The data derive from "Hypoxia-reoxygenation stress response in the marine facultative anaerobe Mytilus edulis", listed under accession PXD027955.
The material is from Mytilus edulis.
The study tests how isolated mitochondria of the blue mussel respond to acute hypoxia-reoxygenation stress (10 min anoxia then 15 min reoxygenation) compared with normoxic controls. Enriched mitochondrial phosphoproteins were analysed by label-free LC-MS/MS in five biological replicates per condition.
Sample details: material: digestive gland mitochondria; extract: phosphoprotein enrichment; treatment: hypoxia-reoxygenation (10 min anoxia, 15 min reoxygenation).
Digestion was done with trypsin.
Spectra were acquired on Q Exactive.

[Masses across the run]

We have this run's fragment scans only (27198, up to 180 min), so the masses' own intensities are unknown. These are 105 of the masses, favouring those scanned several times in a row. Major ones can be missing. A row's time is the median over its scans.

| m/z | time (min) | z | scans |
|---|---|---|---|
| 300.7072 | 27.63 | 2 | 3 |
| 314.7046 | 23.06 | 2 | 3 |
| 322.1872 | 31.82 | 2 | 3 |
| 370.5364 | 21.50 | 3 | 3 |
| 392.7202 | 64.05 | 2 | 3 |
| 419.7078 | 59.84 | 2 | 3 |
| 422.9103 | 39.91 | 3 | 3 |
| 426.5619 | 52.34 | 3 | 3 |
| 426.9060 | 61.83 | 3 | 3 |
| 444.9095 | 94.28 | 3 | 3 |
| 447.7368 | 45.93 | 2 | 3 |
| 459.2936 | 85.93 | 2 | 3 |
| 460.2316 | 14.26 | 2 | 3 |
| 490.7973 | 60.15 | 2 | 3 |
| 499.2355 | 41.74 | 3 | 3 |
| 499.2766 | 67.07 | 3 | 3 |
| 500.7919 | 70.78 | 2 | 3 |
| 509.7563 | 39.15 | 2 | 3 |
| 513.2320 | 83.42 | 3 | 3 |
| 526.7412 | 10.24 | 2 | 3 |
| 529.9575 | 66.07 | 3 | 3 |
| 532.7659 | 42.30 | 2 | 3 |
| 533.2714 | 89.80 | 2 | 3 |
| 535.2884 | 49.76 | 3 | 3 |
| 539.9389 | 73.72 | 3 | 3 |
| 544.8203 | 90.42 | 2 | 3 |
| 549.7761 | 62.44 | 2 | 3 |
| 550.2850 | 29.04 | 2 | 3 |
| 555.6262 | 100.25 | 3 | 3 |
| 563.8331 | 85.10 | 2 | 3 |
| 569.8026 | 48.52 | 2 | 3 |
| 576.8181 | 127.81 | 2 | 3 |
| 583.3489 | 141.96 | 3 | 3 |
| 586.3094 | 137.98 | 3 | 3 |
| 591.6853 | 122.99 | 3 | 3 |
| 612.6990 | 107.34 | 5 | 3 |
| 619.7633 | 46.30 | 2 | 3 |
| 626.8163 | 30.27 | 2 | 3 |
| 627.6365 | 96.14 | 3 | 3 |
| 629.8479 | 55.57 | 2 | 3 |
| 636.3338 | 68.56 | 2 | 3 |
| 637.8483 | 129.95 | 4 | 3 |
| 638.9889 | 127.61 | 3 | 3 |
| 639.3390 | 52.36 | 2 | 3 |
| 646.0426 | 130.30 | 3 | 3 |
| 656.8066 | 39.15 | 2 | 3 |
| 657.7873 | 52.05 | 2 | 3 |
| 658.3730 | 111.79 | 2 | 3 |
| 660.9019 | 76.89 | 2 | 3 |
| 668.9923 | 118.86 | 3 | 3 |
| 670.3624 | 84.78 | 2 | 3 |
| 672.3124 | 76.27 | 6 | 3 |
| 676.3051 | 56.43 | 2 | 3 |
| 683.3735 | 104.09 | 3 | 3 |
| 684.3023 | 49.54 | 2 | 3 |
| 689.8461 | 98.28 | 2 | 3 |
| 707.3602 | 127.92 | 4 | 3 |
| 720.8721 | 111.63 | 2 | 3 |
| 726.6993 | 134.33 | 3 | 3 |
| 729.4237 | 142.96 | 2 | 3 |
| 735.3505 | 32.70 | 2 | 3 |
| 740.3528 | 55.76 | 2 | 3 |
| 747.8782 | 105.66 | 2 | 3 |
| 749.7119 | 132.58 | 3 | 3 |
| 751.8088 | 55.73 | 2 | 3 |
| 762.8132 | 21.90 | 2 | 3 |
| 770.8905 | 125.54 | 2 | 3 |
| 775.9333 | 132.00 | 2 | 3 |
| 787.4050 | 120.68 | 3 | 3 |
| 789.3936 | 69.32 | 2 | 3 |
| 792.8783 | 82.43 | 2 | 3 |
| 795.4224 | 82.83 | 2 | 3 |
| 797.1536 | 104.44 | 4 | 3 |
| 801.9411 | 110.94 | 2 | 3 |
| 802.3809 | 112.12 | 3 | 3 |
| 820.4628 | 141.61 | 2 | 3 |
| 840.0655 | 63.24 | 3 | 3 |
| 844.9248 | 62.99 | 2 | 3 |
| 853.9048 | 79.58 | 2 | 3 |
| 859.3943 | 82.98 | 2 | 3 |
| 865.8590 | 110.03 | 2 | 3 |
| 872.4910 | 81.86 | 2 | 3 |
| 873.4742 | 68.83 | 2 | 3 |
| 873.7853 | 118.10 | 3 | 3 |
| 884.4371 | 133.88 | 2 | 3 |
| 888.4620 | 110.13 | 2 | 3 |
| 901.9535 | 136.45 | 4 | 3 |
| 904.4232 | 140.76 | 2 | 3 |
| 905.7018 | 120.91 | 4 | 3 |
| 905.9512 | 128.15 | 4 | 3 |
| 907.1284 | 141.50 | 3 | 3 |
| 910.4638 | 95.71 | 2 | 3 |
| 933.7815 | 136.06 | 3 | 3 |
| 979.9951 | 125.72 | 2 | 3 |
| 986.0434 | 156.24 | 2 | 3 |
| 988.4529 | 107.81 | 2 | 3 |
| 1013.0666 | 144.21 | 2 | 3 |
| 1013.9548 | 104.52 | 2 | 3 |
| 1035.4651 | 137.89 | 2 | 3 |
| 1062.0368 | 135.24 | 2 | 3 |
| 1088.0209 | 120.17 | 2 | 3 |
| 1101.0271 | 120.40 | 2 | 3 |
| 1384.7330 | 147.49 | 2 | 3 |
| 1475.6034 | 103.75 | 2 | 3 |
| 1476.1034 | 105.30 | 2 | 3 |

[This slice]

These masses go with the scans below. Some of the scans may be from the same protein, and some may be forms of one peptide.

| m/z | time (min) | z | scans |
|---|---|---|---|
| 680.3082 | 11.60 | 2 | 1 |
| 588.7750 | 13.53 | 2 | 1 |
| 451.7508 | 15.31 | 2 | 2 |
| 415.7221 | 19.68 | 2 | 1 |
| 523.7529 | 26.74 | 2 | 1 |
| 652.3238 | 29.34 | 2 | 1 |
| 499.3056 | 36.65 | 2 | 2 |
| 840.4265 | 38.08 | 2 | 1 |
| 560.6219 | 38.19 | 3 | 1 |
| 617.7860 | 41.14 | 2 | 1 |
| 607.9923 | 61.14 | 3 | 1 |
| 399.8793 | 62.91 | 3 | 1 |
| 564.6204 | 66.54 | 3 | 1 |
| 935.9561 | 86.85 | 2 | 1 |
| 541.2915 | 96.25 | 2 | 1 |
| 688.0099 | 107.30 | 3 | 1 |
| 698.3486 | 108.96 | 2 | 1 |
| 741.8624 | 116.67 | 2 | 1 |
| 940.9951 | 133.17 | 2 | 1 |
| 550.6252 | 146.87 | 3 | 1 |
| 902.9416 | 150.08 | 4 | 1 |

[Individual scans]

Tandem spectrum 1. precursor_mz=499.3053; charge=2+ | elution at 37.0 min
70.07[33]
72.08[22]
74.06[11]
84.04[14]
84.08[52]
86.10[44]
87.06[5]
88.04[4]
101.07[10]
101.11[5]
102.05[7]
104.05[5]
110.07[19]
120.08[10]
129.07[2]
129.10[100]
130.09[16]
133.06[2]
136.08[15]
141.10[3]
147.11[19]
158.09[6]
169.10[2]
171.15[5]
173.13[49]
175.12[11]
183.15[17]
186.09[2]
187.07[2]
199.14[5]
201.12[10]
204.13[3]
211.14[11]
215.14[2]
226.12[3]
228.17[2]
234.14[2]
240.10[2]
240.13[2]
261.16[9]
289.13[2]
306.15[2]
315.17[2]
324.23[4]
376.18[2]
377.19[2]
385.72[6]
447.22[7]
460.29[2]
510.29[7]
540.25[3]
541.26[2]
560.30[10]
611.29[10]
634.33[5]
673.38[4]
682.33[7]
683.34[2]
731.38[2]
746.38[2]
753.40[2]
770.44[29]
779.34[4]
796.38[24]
Proposed peptide: KVPLLADNK - 0.99
Source protein: NCAM (MEDL_59766, A0A8S3V2J9)
Explained peaks: 129.10 = y1-18; 84.08 = imm. K-17; 86.10 = imm. L/I; 70.07 = imm. P; 770.44 = y7; 72.08 = imm. V; 147.11 = y1; 130.09 = y1-17; 211.14 = b2-17; 560.30 = y5; 261.16 = y2; 447.22 = y4; 510.29 = PLLAD internal; 385.72 = y7(2+); 87.06 = imm. N; 101.11 = a1; 673.38 = y6; 324.23 = PLL internal; 88.04 = imm. D; 376.18 = y3; 228.17 = b2; 753.40 = y7-17

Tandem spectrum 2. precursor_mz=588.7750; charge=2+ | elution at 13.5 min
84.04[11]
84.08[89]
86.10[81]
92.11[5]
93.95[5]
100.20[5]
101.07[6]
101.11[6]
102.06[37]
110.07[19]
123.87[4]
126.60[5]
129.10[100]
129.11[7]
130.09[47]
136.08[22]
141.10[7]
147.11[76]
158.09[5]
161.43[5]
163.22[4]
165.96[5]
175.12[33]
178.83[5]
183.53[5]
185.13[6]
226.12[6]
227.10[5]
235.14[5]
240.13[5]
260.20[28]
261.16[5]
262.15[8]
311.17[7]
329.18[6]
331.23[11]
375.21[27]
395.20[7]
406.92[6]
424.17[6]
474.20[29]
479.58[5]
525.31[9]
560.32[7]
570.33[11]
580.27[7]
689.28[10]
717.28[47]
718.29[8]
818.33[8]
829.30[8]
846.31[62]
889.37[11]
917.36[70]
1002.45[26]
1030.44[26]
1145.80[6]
Proposed peptide: RSDDNEEALK - 0.99
Source protein: Adenylate kinase (MEDL_30494, A0A8S3S5L4)
Explained peaks: 129.10 = y1-18; 84.08 = imm. K-17; 86.10 = imm. L/I; 147.11 = y1; 917.36 = b8; 846.31 = b7; 717.28 = b6; 130.09 = y1-17; 102.06 = imm. E; 474.20 = b4; 260.20 = y2; 1002.45 = y9-18; 1030.44 = b9; 331.23 = y3; 889.37 = a8; 84.04 = imm. E-18; 689.28 = a6; 829.30 = b7-17; 818.33 = a7; 580.27 = precursor-17(2+); 185.13 = AL internal; 101.11 = imm. K

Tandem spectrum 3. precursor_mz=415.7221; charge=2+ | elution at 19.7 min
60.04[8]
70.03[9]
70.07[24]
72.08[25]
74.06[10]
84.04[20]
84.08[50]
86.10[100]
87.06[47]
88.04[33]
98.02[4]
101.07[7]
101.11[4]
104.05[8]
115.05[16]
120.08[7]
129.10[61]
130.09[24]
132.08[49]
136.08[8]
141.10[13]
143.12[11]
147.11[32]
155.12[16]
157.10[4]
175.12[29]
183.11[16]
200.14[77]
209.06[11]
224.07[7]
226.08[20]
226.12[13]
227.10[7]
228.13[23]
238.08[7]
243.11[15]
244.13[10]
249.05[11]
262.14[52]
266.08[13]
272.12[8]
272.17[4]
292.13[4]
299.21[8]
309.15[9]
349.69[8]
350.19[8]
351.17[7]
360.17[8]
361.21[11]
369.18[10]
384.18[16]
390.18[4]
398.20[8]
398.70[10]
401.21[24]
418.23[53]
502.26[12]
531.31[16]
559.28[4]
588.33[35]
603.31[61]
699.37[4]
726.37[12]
Proposed peptide: NQGLGVDK - 0.99
Source protein: MTX (MEDL_23871, A0A8S3RNG1)
Explained peaks: 86.10 = imm. L/I; 129.10 = y1-18; 418.23 = y4; 262.14 = y2; 84.08 = imm. K-17; 87.06 = a1; 588.33 = y6; 88.04 = imm. D; 147.11 = y1; 72.08 = imm. V; 130.09 = y1-17; 228.13 = GLG internal; 84.04 = imm. Q-17; 226.08 = b2-17; 531.31 = y5; 243.11 = b2; 361.21 = y3; 244.13 = y2-18; 349.69 = y7-18(2+); 272.12 = GVD internal; 350.19 = y7-17(2+); 101.07 = imm. Q; 699.37 = y7-17; 101.11 = imm. K

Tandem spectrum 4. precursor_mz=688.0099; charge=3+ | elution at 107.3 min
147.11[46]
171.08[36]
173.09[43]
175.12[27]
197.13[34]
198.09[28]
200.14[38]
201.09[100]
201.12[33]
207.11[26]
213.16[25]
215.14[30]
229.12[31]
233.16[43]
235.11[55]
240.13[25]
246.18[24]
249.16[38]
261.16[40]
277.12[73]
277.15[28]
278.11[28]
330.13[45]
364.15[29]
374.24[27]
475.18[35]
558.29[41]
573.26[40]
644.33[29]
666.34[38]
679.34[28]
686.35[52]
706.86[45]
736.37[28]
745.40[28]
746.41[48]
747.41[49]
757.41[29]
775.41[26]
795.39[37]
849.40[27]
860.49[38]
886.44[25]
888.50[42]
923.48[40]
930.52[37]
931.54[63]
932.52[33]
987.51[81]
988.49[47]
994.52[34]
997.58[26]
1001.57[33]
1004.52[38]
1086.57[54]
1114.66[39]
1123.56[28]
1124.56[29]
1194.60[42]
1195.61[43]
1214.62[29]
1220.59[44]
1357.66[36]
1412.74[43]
Proposed peptide: TSANYLPTQVTELFHQGR - 0.90
Source protein: WIPI1_2 (MEDL_17382, A0A8S3R1C2)
Explained peaks: 987.51 = y8; 1086.57 = y9; 706.86 = y12(2+); 1412.74 = y12; 171.08 = b2-18; 1214.62 = y10; 644.33 = y5; 757.41 = y6; 175.12 = y1; 886.44 = y7

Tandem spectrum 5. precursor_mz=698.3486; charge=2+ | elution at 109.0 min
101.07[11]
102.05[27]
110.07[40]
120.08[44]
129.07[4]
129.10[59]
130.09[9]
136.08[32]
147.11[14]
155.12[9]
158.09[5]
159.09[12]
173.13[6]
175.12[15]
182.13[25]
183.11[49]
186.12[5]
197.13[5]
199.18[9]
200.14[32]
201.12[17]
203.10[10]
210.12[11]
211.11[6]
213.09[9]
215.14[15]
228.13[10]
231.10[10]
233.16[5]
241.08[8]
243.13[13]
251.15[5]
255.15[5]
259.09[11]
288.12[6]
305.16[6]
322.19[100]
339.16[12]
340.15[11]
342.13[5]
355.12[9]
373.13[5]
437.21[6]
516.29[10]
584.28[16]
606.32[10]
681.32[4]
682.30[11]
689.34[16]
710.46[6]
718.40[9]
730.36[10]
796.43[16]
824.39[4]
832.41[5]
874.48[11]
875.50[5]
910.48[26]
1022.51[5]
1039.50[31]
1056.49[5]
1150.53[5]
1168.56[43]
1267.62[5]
Proposed peptide: QVEENVLFDFR - 0.99
Source protein: NCKAP1 (MEDL_45277, A0A8S3TV25)
Explained peaks: 322.19 = y2; 120.08 = imm. F; 1168.56 = y9; 200.14 = a2; 1039.50 = y8; 102.05 = imm. E; 910.48 = y7; 796.43 = y6; 584.28 = y4; 689.34 = precursor-18(2+); 175.12 = y1; 339.16 = b3-18; 210.12 = b2-18; 259.09 = EE internal; 101.07 = a1; 340.15 = b3-17; 682.30 = b6-17; 228.13 = b2; 231.10 = EE-28 internal; 355.12 = EEN-18 internal; 241.08 = EE-18 internal; 211.11 = b2-17; 437.21 = y3; 305.16 = y2-17; 158.09 = y1-17; 1267.62 = y10; 1056.49 = b9-18; 373.13 = EEN internal; 681.32 = b6-18

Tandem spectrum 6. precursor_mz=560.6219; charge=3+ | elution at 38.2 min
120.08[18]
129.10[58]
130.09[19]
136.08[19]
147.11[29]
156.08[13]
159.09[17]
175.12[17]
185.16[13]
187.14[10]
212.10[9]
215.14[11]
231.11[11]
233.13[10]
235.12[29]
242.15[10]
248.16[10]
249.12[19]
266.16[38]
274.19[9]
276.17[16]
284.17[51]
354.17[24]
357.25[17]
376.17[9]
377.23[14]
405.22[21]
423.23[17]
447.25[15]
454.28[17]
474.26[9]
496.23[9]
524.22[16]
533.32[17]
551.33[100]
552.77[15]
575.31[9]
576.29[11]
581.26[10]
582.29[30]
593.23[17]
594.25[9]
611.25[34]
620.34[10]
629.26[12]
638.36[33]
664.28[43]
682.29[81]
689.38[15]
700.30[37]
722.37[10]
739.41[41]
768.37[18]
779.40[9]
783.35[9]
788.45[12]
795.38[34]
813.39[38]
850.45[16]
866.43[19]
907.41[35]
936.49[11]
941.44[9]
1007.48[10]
Proposed peptide: EFQHSALQTSPGIHK - 0.99
Source protein: NCKAP1 (MEDL_45277, A0A8S3TV25)
Explained peaks: 551.33 = y5; 682.29 = b6-18; 129.10 = y1-18; 284.17 = y2; 739.41 = y7; 813.39 = b7; 266.16 = y2-18; 700.30 = b6; 611.25 = b5-18; 795.38 = b7-18; 638.36 = y6; 147.11 = y1; 405.22 = PGIH internal; 130.09 = y1-17; 249.12 = a2; 120.08 = imm. F; 454.28 = y4; 850.45 = y8-17; 524.22 = b4-18; 276.17 = y5(2+); 629.26 = b5; 242.15 = LQ internal; 722.37 = y7-17; 941.44 = b8

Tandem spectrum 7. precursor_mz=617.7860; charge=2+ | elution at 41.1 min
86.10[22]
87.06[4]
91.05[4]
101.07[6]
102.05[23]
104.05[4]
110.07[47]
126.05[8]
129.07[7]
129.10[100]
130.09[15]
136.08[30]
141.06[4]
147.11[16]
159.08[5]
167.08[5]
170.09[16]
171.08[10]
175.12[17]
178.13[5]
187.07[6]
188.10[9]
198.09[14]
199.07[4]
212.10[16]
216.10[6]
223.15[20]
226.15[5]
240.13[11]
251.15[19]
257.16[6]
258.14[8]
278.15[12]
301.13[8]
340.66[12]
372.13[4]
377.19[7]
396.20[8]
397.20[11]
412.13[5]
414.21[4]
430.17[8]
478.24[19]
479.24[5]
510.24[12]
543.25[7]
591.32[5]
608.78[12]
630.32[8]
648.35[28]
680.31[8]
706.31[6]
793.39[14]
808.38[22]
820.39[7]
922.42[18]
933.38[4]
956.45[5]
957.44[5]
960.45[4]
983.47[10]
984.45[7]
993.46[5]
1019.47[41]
Proposed peptide: QSPNC(cam)GLTAMR - 0.99
Source protein: Uncharacterized protein (MEDL_39293, A0A8S3T404)
Explained peaks: 1019.47 = y9; 648.35 = y6; 808.38 = y7; 86.10 = imm. L/I; 478.24 = y4; 922.42 = y8; 175.12 = y1; 198.09 = b2-18; 510.24 = y9(2+); 608.78 = precursor-18(2+); 188.10 = a2; 377.19 = y3; 216.10 = b2; 101.07 = a1; 591.32 = y5; 372.13 = PNC(cam) internal; 104.05 = imm. M; 199.07 = b2-17; 87.06 = imm. N
Another precursor seems to contribute: HLYHELYMK (2+, m/z 617.31): 147.11 = y1; 251.15 = b2; 278.15 = y2; 414.21 = b3; 680.31 = b5; 820.39 = y6; 983.47 = y7

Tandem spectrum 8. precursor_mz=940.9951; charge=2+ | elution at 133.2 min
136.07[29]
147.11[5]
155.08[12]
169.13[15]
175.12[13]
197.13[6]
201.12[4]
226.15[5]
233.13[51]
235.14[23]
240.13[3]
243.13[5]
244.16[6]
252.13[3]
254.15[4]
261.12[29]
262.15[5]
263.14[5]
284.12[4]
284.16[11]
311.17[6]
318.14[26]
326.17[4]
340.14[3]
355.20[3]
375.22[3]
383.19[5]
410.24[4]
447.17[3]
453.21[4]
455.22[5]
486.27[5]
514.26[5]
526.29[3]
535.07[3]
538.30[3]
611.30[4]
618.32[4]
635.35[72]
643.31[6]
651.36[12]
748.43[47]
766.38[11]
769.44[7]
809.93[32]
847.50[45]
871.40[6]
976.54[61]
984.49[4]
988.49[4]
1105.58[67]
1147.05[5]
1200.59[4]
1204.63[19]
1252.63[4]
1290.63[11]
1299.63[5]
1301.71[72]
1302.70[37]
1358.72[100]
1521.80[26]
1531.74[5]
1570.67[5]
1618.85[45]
Proposed peptide: YVPYGPVEEVLPYLSR - 0.99
Source protein: Proline dehydrogenase (MEDL_43624, A0A8S3TM52)
Explained peaks: 1358.72 = y12; 1301.71 = y11; 635.35 = y5; 1105.58 = y9; 976.54 = y8; 233.13 = PY-28 internal; 748.43 = y6; 1618.85 = y14; 847.50 = y7; 809.93 = y14(2+); 136.07 = imm. Y; 261.12 = PY internal; 318.14 = PYG internal; 1521.80 = y13; 235.14 = a2; 169.13 = VP-28 internal; 175.12 = y1; 651.36 = y11(2+); 155.08 = GP internal; 197.13 = VP internal; 643.31 = PYGPVE internal; 263.14 = b2; 262.15 = y2; 455.22 = PVEE internal; 514.26 = PYGPV internal; 383.19 = GPVE internal; 326.17 = PVE internal; 201.12 = LS internal; 254.15 = GPV internal; 618.32 = y5-17; 538.30 = y4

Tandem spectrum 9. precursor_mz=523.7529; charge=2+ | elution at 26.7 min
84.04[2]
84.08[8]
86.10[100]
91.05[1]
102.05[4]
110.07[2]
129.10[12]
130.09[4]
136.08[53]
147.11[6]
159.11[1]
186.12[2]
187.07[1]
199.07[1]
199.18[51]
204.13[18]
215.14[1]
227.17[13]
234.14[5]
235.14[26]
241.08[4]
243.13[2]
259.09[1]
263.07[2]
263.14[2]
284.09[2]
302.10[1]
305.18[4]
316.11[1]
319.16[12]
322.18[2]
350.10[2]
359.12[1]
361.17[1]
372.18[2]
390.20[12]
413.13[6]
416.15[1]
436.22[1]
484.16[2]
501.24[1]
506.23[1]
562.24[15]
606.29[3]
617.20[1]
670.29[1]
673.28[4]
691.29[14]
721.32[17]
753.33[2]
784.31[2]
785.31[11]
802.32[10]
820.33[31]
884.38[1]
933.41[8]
Proposed peptide: IIEEGDADGK - 0.99
Source protein: NCAM (MEDL_59766, A0A8S3V2J9)
Explained peaks: 86.10 = imm. L/I; 199.18 = a2; 820.33 = y8; 204.13 = y2; 562.24 = y6; 691.29 = y7; 227.17 = b2; 129.10 = y1-18; 319.16 = y3; 390.20 = y4; 802.32 = y8-18; 933.41 = y9; 84.08 = imm. K-17; 147.11 = y1; 241.08 = EE-18 internal; 673.28 = y7-18; 130.09 = y1-17; 102.05 = imm. E; 243.13 = IE internal; 84.04 = imm. E-18; 372.18 = y4-18; 284.09 = EGD-18 internal; 186.12 = y2-18; 302.10 = EGD internal; 316.11 = EEG internal; 215.14 = IE-28 internal; 187.07 = EG internal; 259.09 = EE internal
Another precursor seems to contribute: YVDM(ox)SMASK (2+, m/z 524.23): 234.14 = y2; 263.14 = b2; 305.18 = y3; 436.22 = y4; 670.29 = y6; 785.31 = y7; 884.38 = y8

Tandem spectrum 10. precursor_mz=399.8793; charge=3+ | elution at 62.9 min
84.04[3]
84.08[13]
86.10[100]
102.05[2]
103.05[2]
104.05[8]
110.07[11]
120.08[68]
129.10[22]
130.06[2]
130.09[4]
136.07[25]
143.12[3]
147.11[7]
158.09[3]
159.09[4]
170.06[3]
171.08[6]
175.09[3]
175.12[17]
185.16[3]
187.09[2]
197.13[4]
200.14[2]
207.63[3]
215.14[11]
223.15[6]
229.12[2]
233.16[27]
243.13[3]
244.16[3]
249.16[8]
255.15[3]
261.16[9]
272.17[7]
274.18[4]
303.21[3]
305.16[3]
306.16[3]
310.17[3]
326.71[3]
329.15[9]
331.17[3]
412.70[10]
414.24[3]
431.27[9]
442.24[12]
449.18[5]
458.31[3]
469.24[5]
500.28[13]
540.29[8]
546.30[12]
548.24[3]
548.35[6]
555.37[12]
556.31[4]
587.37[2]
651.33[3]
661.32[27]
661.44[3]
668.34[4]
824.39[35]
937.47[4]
Proposed peptide: IFLYDDQKR - 0.99
Source protein: E3.1.3.5 (MEDL_5291, A0A8S3Q0V9)
Explained peaks: 86.10 = imm. L/I; 120.08 = imm. F; 824.39 = y6; 661.32 = y5; 233.16 = a2; 136.07 = imm. Y; 175.12 = y1; 84.08 = imm. K-17; 546.30 = y4; 412.70 = y6(2+); 431.27 = y3; 261.16 = b2; 469.24 = y7(2+); 937.47 = y7; 331.17 = y5(2+); 84.04 = imm. Q-17; 207.63 = y3-17(2+); 158.09 = y1-17; 414.24 = y3-17; 303.21 = y2

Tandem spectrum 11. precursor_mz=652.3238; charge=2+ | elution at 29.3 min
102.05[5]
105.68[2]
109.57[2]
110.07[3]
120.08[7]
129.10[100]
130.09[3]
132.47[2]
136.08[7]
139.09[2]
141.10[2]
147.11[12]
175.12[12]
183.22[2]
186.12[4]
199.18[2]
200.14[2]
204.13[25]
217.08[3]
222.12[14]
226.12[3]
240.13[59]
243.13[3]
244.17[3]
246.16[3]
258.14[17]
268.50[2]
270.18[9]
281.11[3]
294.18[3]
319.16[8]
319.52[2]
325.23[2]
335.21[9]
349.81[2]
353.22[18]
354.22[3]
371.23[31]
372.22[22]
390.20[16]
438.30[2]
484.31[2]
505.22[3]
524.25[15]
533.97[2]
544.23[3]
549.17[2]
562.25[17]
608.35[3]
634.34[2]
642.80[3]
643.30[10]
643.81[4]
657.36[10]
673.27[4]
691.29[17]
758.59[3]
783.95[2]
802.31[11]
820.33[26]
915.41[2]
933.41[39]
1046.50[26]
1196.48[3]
Relative to scan 9, this peptide measures about 257.14 Da heavier. Recurring here: scan 9's y1, y2, y3, y4, y6, y7, y8 and y9. Moved by the same mass: that scan's b2 to 484.31 (b4 here).
Proposed peptide: EKIIEEGDADGK - 0.99
Source protein: NCAM (MEDL_59766, A0A8S3V2J9)
Explained peaks: 129.10 = y1-18; 240.13 = b2-18; 933.41 = y9; 371.23 = b3; 820.33 = y8; 1046.50 = y10; 204.13 = y2; 353.22 = b3-18; 258.14 = b2; 691.29 = y7; 562.25 = y6; 390.20 = y4; 147.11 = y1; 802.31 = y8-18; 319.16 = y3; 102.05 = a1; 673.27 = y7-18; 643.81 = precursor-17(2+); 186.12 = y2-18; 130.09 = y1-17; 243.13 = IE internal; 505.22 = y5; 544.23 = y6-18; 484.31 = b4; 915.41 = y9-18

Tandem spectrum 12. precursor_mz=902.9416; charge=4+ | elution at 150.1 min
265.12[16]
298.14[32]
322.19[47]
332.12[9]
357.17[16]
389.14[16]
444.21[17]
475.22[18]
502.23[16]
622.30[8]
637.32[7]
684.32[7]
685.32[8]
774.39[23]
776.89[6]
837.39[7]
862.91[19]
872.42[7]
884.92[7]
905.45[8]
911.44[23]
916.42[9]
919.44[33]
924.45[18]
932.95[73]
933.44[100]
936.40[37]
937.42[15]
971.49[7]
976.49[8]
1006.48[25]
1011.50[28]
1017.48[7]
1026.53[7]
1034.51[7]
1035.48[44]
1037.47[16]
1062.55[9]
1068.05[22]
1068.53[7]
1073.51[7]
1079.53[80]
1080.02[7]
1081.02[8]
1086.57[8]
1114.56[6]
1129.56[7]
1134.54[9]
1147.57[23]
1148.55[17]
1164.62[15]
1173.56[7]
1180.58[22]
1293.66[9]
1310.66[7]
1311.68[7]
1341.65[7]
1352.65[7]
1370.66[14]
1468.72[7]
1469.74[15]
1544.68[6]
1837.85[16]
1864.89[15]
Proposed peptide: DVLM(ox)QDFAVVESVFFPSEGSNLTPAHHLSDFR with an M+1 precursor - 0.90
Source protein: PIP5K (MEDL_25884, A0A8S3RTT8)
Explained peaks: 933.44 = y17(2+)+i; 1079.53 = y9; 932.95 = y17(2+); 322.19 = y2; 1035.48 = b9; 936.40 = b8; 1006.48 = y18(2+); 774.39 = y6; 911.44 = y7; 1180.58 = y10; 924.45 = y17-17(2+); 475.22 = b4; 1864.89 = y17; 1293.66 = y11; 1134.54 = b10; 622.30 = y17(3+); 1129.56 = y20(2+); 1080.02 = y19(2+); 1017.48 = b9-18; 637.32 = y5

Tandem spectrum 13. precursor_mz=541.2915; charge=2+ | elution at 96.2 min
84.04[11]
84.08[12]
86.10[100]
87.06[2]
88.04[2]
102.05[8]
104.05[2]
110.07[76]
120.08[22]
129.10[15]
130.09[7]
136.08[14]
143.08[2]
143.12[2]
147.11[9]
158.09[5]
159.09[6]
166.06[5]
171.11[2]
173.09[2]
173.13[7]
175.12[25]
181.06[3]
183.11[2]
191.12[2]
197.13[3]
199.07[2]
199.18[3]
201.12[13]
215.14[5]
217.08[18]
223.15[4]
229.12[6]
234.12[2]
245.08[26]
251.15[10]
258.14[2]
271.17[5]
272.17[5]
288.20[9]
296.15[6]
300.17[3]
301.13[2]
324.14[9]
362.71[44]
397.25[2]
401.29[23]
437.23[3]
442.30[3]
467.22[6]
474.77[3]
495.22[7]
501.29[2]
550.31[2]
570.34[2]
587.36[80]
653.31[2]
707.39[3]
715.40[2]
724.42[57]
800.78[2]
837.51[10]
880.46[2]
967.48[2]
Proposed peptide: DEIHWLLR - 0.99
Source protein: NCKAP1 (MEDL_45277, A0A8S3TV25)
Explained peaks: 86.10 = imm. L/I; 587.36 = y4; 110.07 = imm. H; 724.42 = y5; 362.71 = y5(2+); 245.08 = b2; 175.12 = y1; 401.29 = y3; 217.08 = a2; 84.04 = imm. E-18; 837.51 = y6; 251.15 = IH internal; 288.20 = y2; 324.14 = HW internal; 102.05 = imm. E; 495.22 = b4; 296.15 = HW-28 internal; 467.22 = a4; 159.09 = imm. W; 271.17 = y2-17; 158.09 = y1-17; 272.17 = WL-28 internal; 223.15 = IH-28 internal; 437.23 = IHW internal; 707.39 = y5-17; 300.17 = WL internal; 474.77 = y7-18(2+); 88.04 = a1; 550.31 = IHWL internal; 570.34 = y4-17

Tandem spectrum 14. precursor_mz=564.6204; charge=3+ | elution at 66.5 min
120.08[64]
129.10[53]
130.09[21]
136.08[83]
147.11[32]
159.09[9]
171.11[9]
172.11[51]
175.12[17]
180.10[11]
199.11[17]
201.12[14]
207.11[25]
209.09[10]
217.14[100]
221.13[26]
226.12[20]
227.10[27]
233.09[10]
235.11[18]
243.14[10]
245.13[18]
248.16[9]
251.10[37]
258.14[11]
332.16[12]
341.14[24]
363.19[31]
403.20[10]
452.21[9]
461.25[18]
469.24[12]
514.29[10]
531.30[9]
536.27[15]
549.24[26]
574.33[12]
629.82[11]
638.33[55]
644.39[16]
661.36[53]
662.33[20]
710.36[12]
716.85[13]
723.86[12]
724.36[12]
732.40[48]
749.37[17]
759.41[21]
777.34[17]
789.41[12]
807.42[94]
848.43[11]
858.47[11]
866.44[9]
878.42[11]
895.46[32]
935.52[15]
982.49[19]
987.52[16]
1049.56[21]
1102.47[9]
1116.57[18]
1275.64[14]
Proposed peptide: MLGNPENKPSFLSEK with an M+1 precursor - 0.98
Source protein: NCKAP1 (MEDL_45277, A0A8S3TV25)
Explained peaks: 217.14 = a2; 807.42 = y7; 120.08 = imm. F; 638.33 = y11(2+); 129.10 = y1-18; 147.11 = y1; 363.19 = y3; 341.14 = NPE internal; 1049.56 = y9; 130.09 = y1-17; 245.13 = b2; 935.52 = y8; 1275.64 = y11; 724.36 = y13(2+)+i; 710.36 = y6; 332.16 = PSF internal; 723.86 = y13(2+); 469.24 = PENK internal; 789.41 = y7-18; 629.82 = y11-17(2+); 258.14 = y2-18

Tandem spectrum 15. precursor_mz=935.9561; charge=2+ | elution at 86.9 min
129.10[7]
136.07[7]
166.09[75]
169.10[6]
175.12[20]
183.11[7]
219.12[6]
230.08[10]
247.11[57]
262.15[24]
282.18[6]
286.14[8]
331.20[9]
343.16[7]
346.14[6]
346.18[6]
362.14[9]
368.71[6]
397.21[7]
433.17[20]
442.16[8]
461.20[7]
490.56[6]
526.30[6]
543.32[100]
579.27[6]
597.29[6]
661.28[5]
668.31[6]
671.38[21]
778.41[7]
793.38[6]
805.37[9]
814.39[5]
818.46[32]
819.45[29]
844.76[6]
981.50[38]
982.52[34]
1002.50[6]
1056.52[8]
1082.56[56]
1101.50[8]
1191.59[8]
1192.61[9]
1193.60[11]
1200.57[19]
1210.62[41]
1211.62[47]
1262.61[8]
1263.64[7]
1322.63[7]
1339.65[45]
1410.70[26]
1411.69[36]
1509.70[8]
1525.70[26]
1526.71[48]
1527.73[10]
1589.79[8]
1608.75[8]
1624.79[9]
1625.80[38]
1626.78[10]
Proposed peptide: VM(ox)VDAEQTYFQPAISR - 0.99
Source protein: Proline dehydrogenase (MEDL_43624, A0A8S3TM52)
Explained peaks: 543.32 = y5; 247.11 = b2; 1082.56 = y9; 1526.71 = y13+i; 1211.62 = y10+i; 1339.65 = y11; 1210.62 = y10; 981.50 = y8; 818.46 = y7; 1525.70 = y13; 1410.70 = y12; 262.15 = y2; 671.38 = y6; 175.12 = y1; 433.17 = M(ox)VDA internal; 1193.60 = y10-17; 1624.79 = y14; 362.14 = M(ox)VD internal; 1192.61 = y10-18; 286.14 = VDA internal; 461.20 = b4; 1322.63 = y11-17; 397.21 = b4-64; 136.07 = imm. Y; 183.11 = b2-64; 346.18 = b3; 169.10 = PA internal; 526.30 = y5-17; 282.18 = b3-64; 597.29 = y10-17(2+); 219.12 = a2; 661.28 = b6

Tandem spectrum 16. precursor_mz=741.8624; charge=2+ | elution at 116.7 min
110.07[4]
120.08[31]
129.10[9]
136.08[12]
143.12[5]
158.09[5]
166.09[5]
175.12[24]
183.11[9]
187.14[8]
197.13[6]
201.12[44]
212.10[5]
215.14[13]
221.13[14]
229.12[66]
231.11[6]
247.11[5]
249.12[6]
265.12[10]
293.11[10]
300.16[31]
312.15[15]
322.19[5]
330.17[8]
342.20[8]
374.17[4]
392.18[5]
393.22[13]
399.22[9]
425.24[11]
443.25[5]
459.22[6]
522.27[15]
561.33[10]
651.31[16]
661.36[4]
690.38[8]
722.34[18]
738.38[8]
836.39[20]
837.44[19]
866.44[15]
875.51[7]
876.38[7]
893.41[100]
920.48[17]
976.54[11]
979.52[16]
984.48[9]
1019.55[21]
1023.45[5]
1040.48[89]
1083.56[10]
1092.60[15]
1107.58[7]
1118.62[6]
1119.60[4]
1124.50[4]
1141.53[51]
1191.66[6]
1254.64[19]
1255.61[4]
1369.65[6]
Proposed peptide: LDLTFGNAEEAFR - 0.99
Source protein: Proline dehydrogenase (MEDL_43624, A0A8S3TM52)
Explained peaks: 893.41 = y8; 1040.48 = y9; 229.12 = b2; 1141.53 = y10; 201.12 = a2; 120.08 = imm. F; 175.12 = y1; 836.39 = y7; 722.34 = y6; 651.31 = y5; 312.15 = DLT-18 internal; 522.27 = y4; 221.13 = TF-28 internal; 215.14 = LT internal; 393.22 = y3; 425.24 = b4-18; 330.17 = DLT internal; 187.14 = LT-28 internal; 342.20 = b3; 876.38 = y8-17; 249.12 = TF internal; 1369.65 = y12; 197.13 = LT-18 internal; 231.11 = TF-18 internal; 443.25 = b4; 1023.45 = y9-17; 158.09 = y1-17; 322.19 = y2; 1124.50 = y10-17

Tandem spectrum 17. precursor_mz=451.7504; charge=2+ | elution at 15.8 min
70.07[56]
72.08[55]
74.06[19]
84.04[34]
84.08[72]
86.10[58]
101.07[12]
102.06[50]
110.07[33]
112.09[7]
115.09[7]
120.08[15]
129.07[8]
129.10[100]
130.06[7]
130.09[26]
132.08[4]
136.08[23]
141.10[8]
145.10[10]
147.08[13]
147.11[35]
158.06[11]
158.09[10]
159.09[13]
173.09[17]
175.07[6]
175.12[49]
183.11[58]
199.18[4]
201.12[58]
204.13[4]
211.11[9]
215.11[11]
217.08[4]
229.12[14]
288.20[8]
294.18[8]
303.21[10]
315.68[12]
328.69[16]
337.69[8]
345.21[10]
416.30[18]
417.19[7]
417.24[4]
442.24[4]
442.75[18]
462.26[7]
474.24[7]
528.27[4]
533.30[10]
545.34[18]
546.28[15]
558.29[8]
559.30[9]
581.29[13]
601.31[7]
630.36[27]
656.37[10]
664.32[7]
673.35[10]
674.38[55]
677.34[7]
Proposed peptide: EVEELRK - 0.75 or DLKEELR - 0.05 or something unlisted - 0.20
Another sequence also explains some of the peaks.
Source protein: non-specific serine/threonine protein kinase (MEDL_2396, A0A8S3PSU3), if the peptide is right
Explained peaks, taking the likeliest candidate: 129.10 = y1-18; 84.08 = imm. K-17; 201.12 = a2; 86.10 = imm. L/I; 674.38 = y5; 72.08 = imm. V; 102.06 = a1; 147.11 = y1; 84.04 = imm. E-18; 130.09 = y1-17; 545.34 = y4; 442.75 = precursor-18(2+); 416.30 = y3; 328.69 = y5-18(2+); 229.12 = b2; 656.37 = y5-18; 303.21 = y2; 211.11 = b2-18; 337.69 = y5(2+); 112.09 = imm. R-17

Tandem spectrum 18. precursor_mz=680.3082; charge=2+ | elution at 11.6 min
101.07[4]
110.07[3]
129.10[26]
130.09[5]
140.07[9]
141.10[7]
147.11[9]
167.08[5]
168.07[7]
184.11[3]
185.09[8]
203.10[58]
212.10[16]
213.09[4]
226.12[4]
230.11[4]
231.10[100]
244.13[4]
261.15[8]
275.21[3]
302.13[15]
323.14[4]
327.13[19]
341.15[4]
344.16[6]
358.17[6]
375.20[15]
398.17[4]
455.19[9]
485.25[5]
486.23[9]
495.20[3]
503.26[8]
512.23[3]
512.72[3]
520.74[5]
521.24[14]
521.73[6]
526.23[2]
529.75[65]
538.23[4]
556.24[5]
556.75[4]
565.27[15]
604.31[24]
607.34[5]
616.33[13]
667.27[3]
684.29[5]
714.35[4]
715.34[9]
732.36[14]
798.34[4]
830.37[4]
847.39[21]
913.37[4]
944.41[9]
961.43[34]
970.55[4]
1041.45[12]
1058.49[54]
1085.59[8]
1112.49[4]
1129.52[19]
Proposed peptide: TEAPNDQTQNNK - 0.99
Source protein: NCAM (MEDL_59766, A0A8S3V2J9)
Explained peaks: 231.10 = b2; 529.75 = y9(2+); 203.10 = a2; 1058.49 = y9; 961.43 = y8; 129.10 = y1-18; 604.31 = y5; 847.39 = y7; 1129.52 = y10; 327.13 = PND internal; 212.10 = PN internal; 375.20 = y3; 565.27 = y10(2+); 302.13 = b3; 732.36 = y6; 521.24 = y9-17(2+); 1041.45 = y9-17; 147.11 = y1; 455.19 = PNDQ internal; 715.34 = y6-17; 944.41 = y8-17; 486.23 = y4-17; 261.15 = y2; 503.26 = y4; 358.17 = y3-17; 344.16 = TQN internal; 520.74 = y9-18(2+); 130.09 = y1-17; 485.25 = y4-18; 684.29 = PNDQTQ internal; 244.13 = y2-17; 230.11 = QT internal; 398.17 = APND internal; 556.75 = y10-17(2+); 213.09 = b2-18; 1112.49 = y10-17; 830.37 = y7-17; 714.35 = y6-18; 101.07 = imm. Q; 184.11 = PN-28 internal

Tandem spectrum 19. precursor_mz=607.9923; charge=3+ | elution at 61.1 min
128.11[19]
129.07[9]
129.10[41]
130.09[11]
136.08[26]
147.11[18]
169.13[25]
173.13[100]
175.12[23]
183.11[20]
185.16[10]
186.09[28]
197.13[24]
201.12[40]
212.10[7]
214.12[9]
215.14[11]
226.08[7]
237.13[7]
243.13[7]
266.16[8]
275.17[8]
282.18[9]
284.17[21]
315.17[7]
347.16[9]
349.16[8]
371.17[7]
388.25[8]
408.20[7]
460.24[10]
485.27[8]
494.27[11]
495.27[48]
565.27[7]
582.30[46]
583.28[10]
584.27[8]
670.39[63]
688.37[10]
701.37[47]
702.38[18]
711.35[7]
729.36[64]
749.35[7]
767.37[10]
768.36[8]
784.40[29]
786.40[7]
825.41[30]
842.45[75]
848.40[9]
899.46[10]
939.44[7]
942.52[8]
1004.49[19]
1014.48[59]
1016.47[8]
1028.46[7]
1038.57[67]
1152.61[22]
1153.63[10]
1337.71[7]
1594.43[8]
Proposed peptide: VTVNAGQNPVIFSPNHK - 0.99
Source protein: NCKAP1 (MEDL_45277, A0A8S3TV25)
Explained peaks: 173.13 = a2; 842.45 = y7; 1038.57 = y9; 729.36 = y6; 495.27 = y4; 582.30 = y5; 129.10 = y1-18; 201.12 = b2; 825.41 = y7-17; 784.40 = b8; 186.09 = NA internal; 169.13 = PV-28 internal; 197.13 = PV internal; 1152.61 = y10; 284.17 = y2; 183.11 = b2-18; 147.11 = y1; 130.09 = y1-17; 767.37 = b8-17; 129.07 = AG internal; 282.18 = b3-18; 214.12 = VN internal; 266.16 = y2-18; 349.16 = PNH internal; 485.27 = b5; 565.27 = y5-17; 212.10 = NP internal; 1337.71 = y12; 315.17 = TVN internal; 711.35 = y6-18

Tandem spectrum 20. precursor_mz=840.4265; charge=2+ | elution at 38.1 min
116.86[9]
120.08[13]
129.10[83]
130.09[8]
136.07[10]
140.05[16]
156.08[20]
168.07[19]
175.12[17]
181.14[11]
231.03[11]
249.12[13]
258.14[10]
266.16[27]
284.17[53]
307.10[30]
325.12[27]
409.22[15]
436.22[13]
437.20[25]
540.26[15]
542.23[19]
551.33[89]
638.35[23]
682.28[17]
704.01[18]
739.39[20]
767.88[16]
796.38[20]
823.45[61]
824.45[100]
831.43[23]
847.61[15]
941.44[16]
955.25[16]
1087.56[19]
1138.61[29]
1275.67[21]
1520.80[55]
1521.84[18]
The same neutral mass as scan 6, in a different charge state and at about the same time. Shared peaks include that scan's b8, y2, y5, y6 and y7.
Proposed peptide: EFQHSALQTSPGIHK - 0.90
Source protein: NCKAP1 (MEDL_45277, A0A8S3TV25)
Explained peaks: 551.33 = y5; 129.10 = y1-18; 284.17 = y2; 1138.61 = y11; 266.16 = y2-18; 831.43 = precursor-18(2+); 638.35 = y6; 1275.67 = y12; 739.39 = y7; 542.23 = b4; 682.28 = b6-18; 941.44 = b8; 120.08 = imm. F; 249.12 = a2; 130.09 = y1-17

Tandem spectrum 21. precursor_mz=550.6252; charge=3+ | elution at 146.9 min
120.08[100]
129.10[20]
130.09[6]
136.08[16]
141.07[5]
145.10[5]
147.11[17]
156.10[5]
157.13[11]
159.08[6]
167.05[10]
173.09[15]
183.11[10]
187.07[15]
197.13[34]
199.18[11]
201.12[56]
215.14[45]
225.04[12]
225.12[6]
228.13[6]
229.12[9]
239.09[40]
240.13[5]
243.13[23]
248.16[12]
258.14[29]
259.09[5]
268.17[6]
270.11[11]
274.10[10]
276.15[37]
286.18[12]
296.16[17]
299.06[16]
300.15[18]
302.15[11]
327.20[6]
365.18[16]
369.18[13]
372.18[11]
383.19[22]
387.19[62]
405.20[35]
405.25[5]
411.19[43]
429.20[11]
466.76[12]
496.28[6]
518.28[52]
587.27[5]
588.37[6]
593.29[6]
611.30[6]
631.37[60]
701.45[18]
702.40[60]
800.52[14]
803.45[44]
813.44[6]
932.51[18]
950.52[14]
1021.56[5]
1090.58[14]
Proposed peptide: ELADISAFTALIEEK - 0.99
Source protein: MTX (MEDL_23871, A0A8S3RNG1)
Explained peaks: 120.08 = imm. F; 387.19 = y3-18; 631.37 = y5; 702.40 = y6; 201.12 = IS internal; 518.28 = y4; 215.14 = a2; 803.45 = y7; 411.19 = b4-18; 276.15 = y2; 405.20 = y3; 258.14 = y2-18; 243.13 = b2; 129.10 = y1-18; 932.51 = y8-18; 300.15 = LAD internal; 147.11 = y1; 296.16 = b3-18; 187.07 = AD internal; 173.09 = TA internal; 950.52 = y8; 1090.58 = y10-18; 286.18 = a3; 466.76 = y8-18(2+); 429.20 = b4; 372.18 = IEE internal; 183.11 = IS-18 internal; 229.12 = DI internal; 159.08 = SA internal; 130.09 = y1-17; 225.12 = b2-18; 611.30 = b6-18; 141.07 = SA-18 internal; 145.10 = TA-28 internal; 1021.56 = y9; 259.09 = EE internal

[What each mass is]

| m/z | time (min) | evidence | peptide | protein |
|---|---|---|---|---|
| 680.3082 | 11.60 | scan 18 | TEAPNDQTQNNK | NCAM (A0A8S3V2J9) |
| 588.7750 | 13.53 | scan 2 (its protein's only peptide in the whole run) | RSDDNEEALK | Adenylate kinase (A0A8S3S5L4) (rests on one peptide) |
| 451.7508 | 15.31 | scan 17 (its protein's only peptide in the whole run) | EVEELRK (uncertain) | non-specific serine/threonine protein kinase (A0A8S3PSU3), if the peptide is right (rests on one peptide) |
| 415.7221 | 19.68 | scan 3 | NQGLGVDK | MTX (A0A8S3RNG1) |
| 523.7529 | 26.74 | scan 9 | IIEEGDADGK | NCAM (A0A8S3V2J9) |
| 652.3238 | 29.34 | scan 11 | EKIIEEGDADGK | NCAM (A0A8S3V2J9) |
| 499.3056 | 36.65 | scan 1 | KVPLLADNK | NCAM (A0A8S3V2J9) |
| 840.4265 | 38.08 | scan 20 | EFQHSALQTSPGIHK | NCKAP1 (A0A8S3TV25) |
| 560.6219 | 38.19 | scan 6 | EFQHSALQTSPGIHK | NCKAP1 (A0A8S3TV25) |
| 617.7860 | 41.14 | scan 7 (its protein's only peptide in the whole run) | QSPNC(cam)GLTAMR | Uncharacterized protein (A0A8S3T404) (rests on one peptide) |
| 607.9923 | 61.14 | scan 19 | VTVNAGQNPVIFSPNHK | NCKAP1 (A0A8S3TV25) |
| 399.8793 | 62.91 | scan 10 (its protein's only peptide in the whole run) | IFLYDDQKR | E3.1.3.5 (A0A8S3Q0V9) (rests on one peptide) |
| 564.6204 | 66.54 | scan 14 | MLGNPENKPSFLSEK with an M+1 precursor | NCKAP1 (A0A8S3TV25) |
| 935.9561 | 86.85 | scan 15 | VM(ox)VDAEQTYFQPAISR | Proline dehydrogenase (A0A8S3TM52) |
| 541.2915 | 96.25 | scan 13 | DEIHWLLR | NCKAP1 (A0A8S3TV25) |
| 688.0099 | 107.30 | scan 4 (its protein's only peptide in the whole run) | TSANYLPTQVTELFHQGR | WIPI1_2 (A0A8S3R1C2) (rests on one peptide) |
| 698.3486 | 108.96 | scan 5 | QVEENVLFDFR | NCKAP1 (A0A8S3TV25) |
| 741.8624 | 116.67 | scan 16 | LDLTFGNAEEAFR | Proline dehydrogenase (A0A8S3TM52) |
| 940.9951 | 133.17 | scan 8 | YVPYGPVEEVLPYLSR | Proline dehydrogenase (A0A8S3TM52) |
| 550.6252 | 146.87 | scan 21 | ELADISAFTALIEEK | MTX (A0A8S3RNG1) |
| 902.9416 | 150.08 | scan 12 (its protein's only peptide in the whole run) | DVLM(ox)QDFAVVESVFFPSEGSNLTPAHHLSDFR with an M+1 precursor | PIP5K (A0A8S3RTT8) (rests on one peptide) |

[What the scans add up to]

- Scans 1, 9, 11 and 18: 4 peptides of NCAM (MEDL_59766, A0A8S3V2J9). These scans cover residues 344-355, 449-460 and 607-615 of its 681 residues.
- Scans 3 and 21: 2 peptides of MTX (MEDL_23871, A0A8S3RNG1). These scans cover residues 80-87 and 93-107 of its 286 residues.
- Scans 5, 6, 13, 14, 19 and 20: 5 peptides of NCKAP1 (MEDL_45277, A0A8S3TV25). These scans cover residues 36-50, 283-297, 337-344, 437-447 and 957-973 of its 1293 residues.
- Scans 8, 15 and 16: 3 peptides of Proline dehydrogenase (MEDL_43624, A0A8S3TM52). These scans cover residues 58-70, 381-396 and 554-569 of its 612 residues.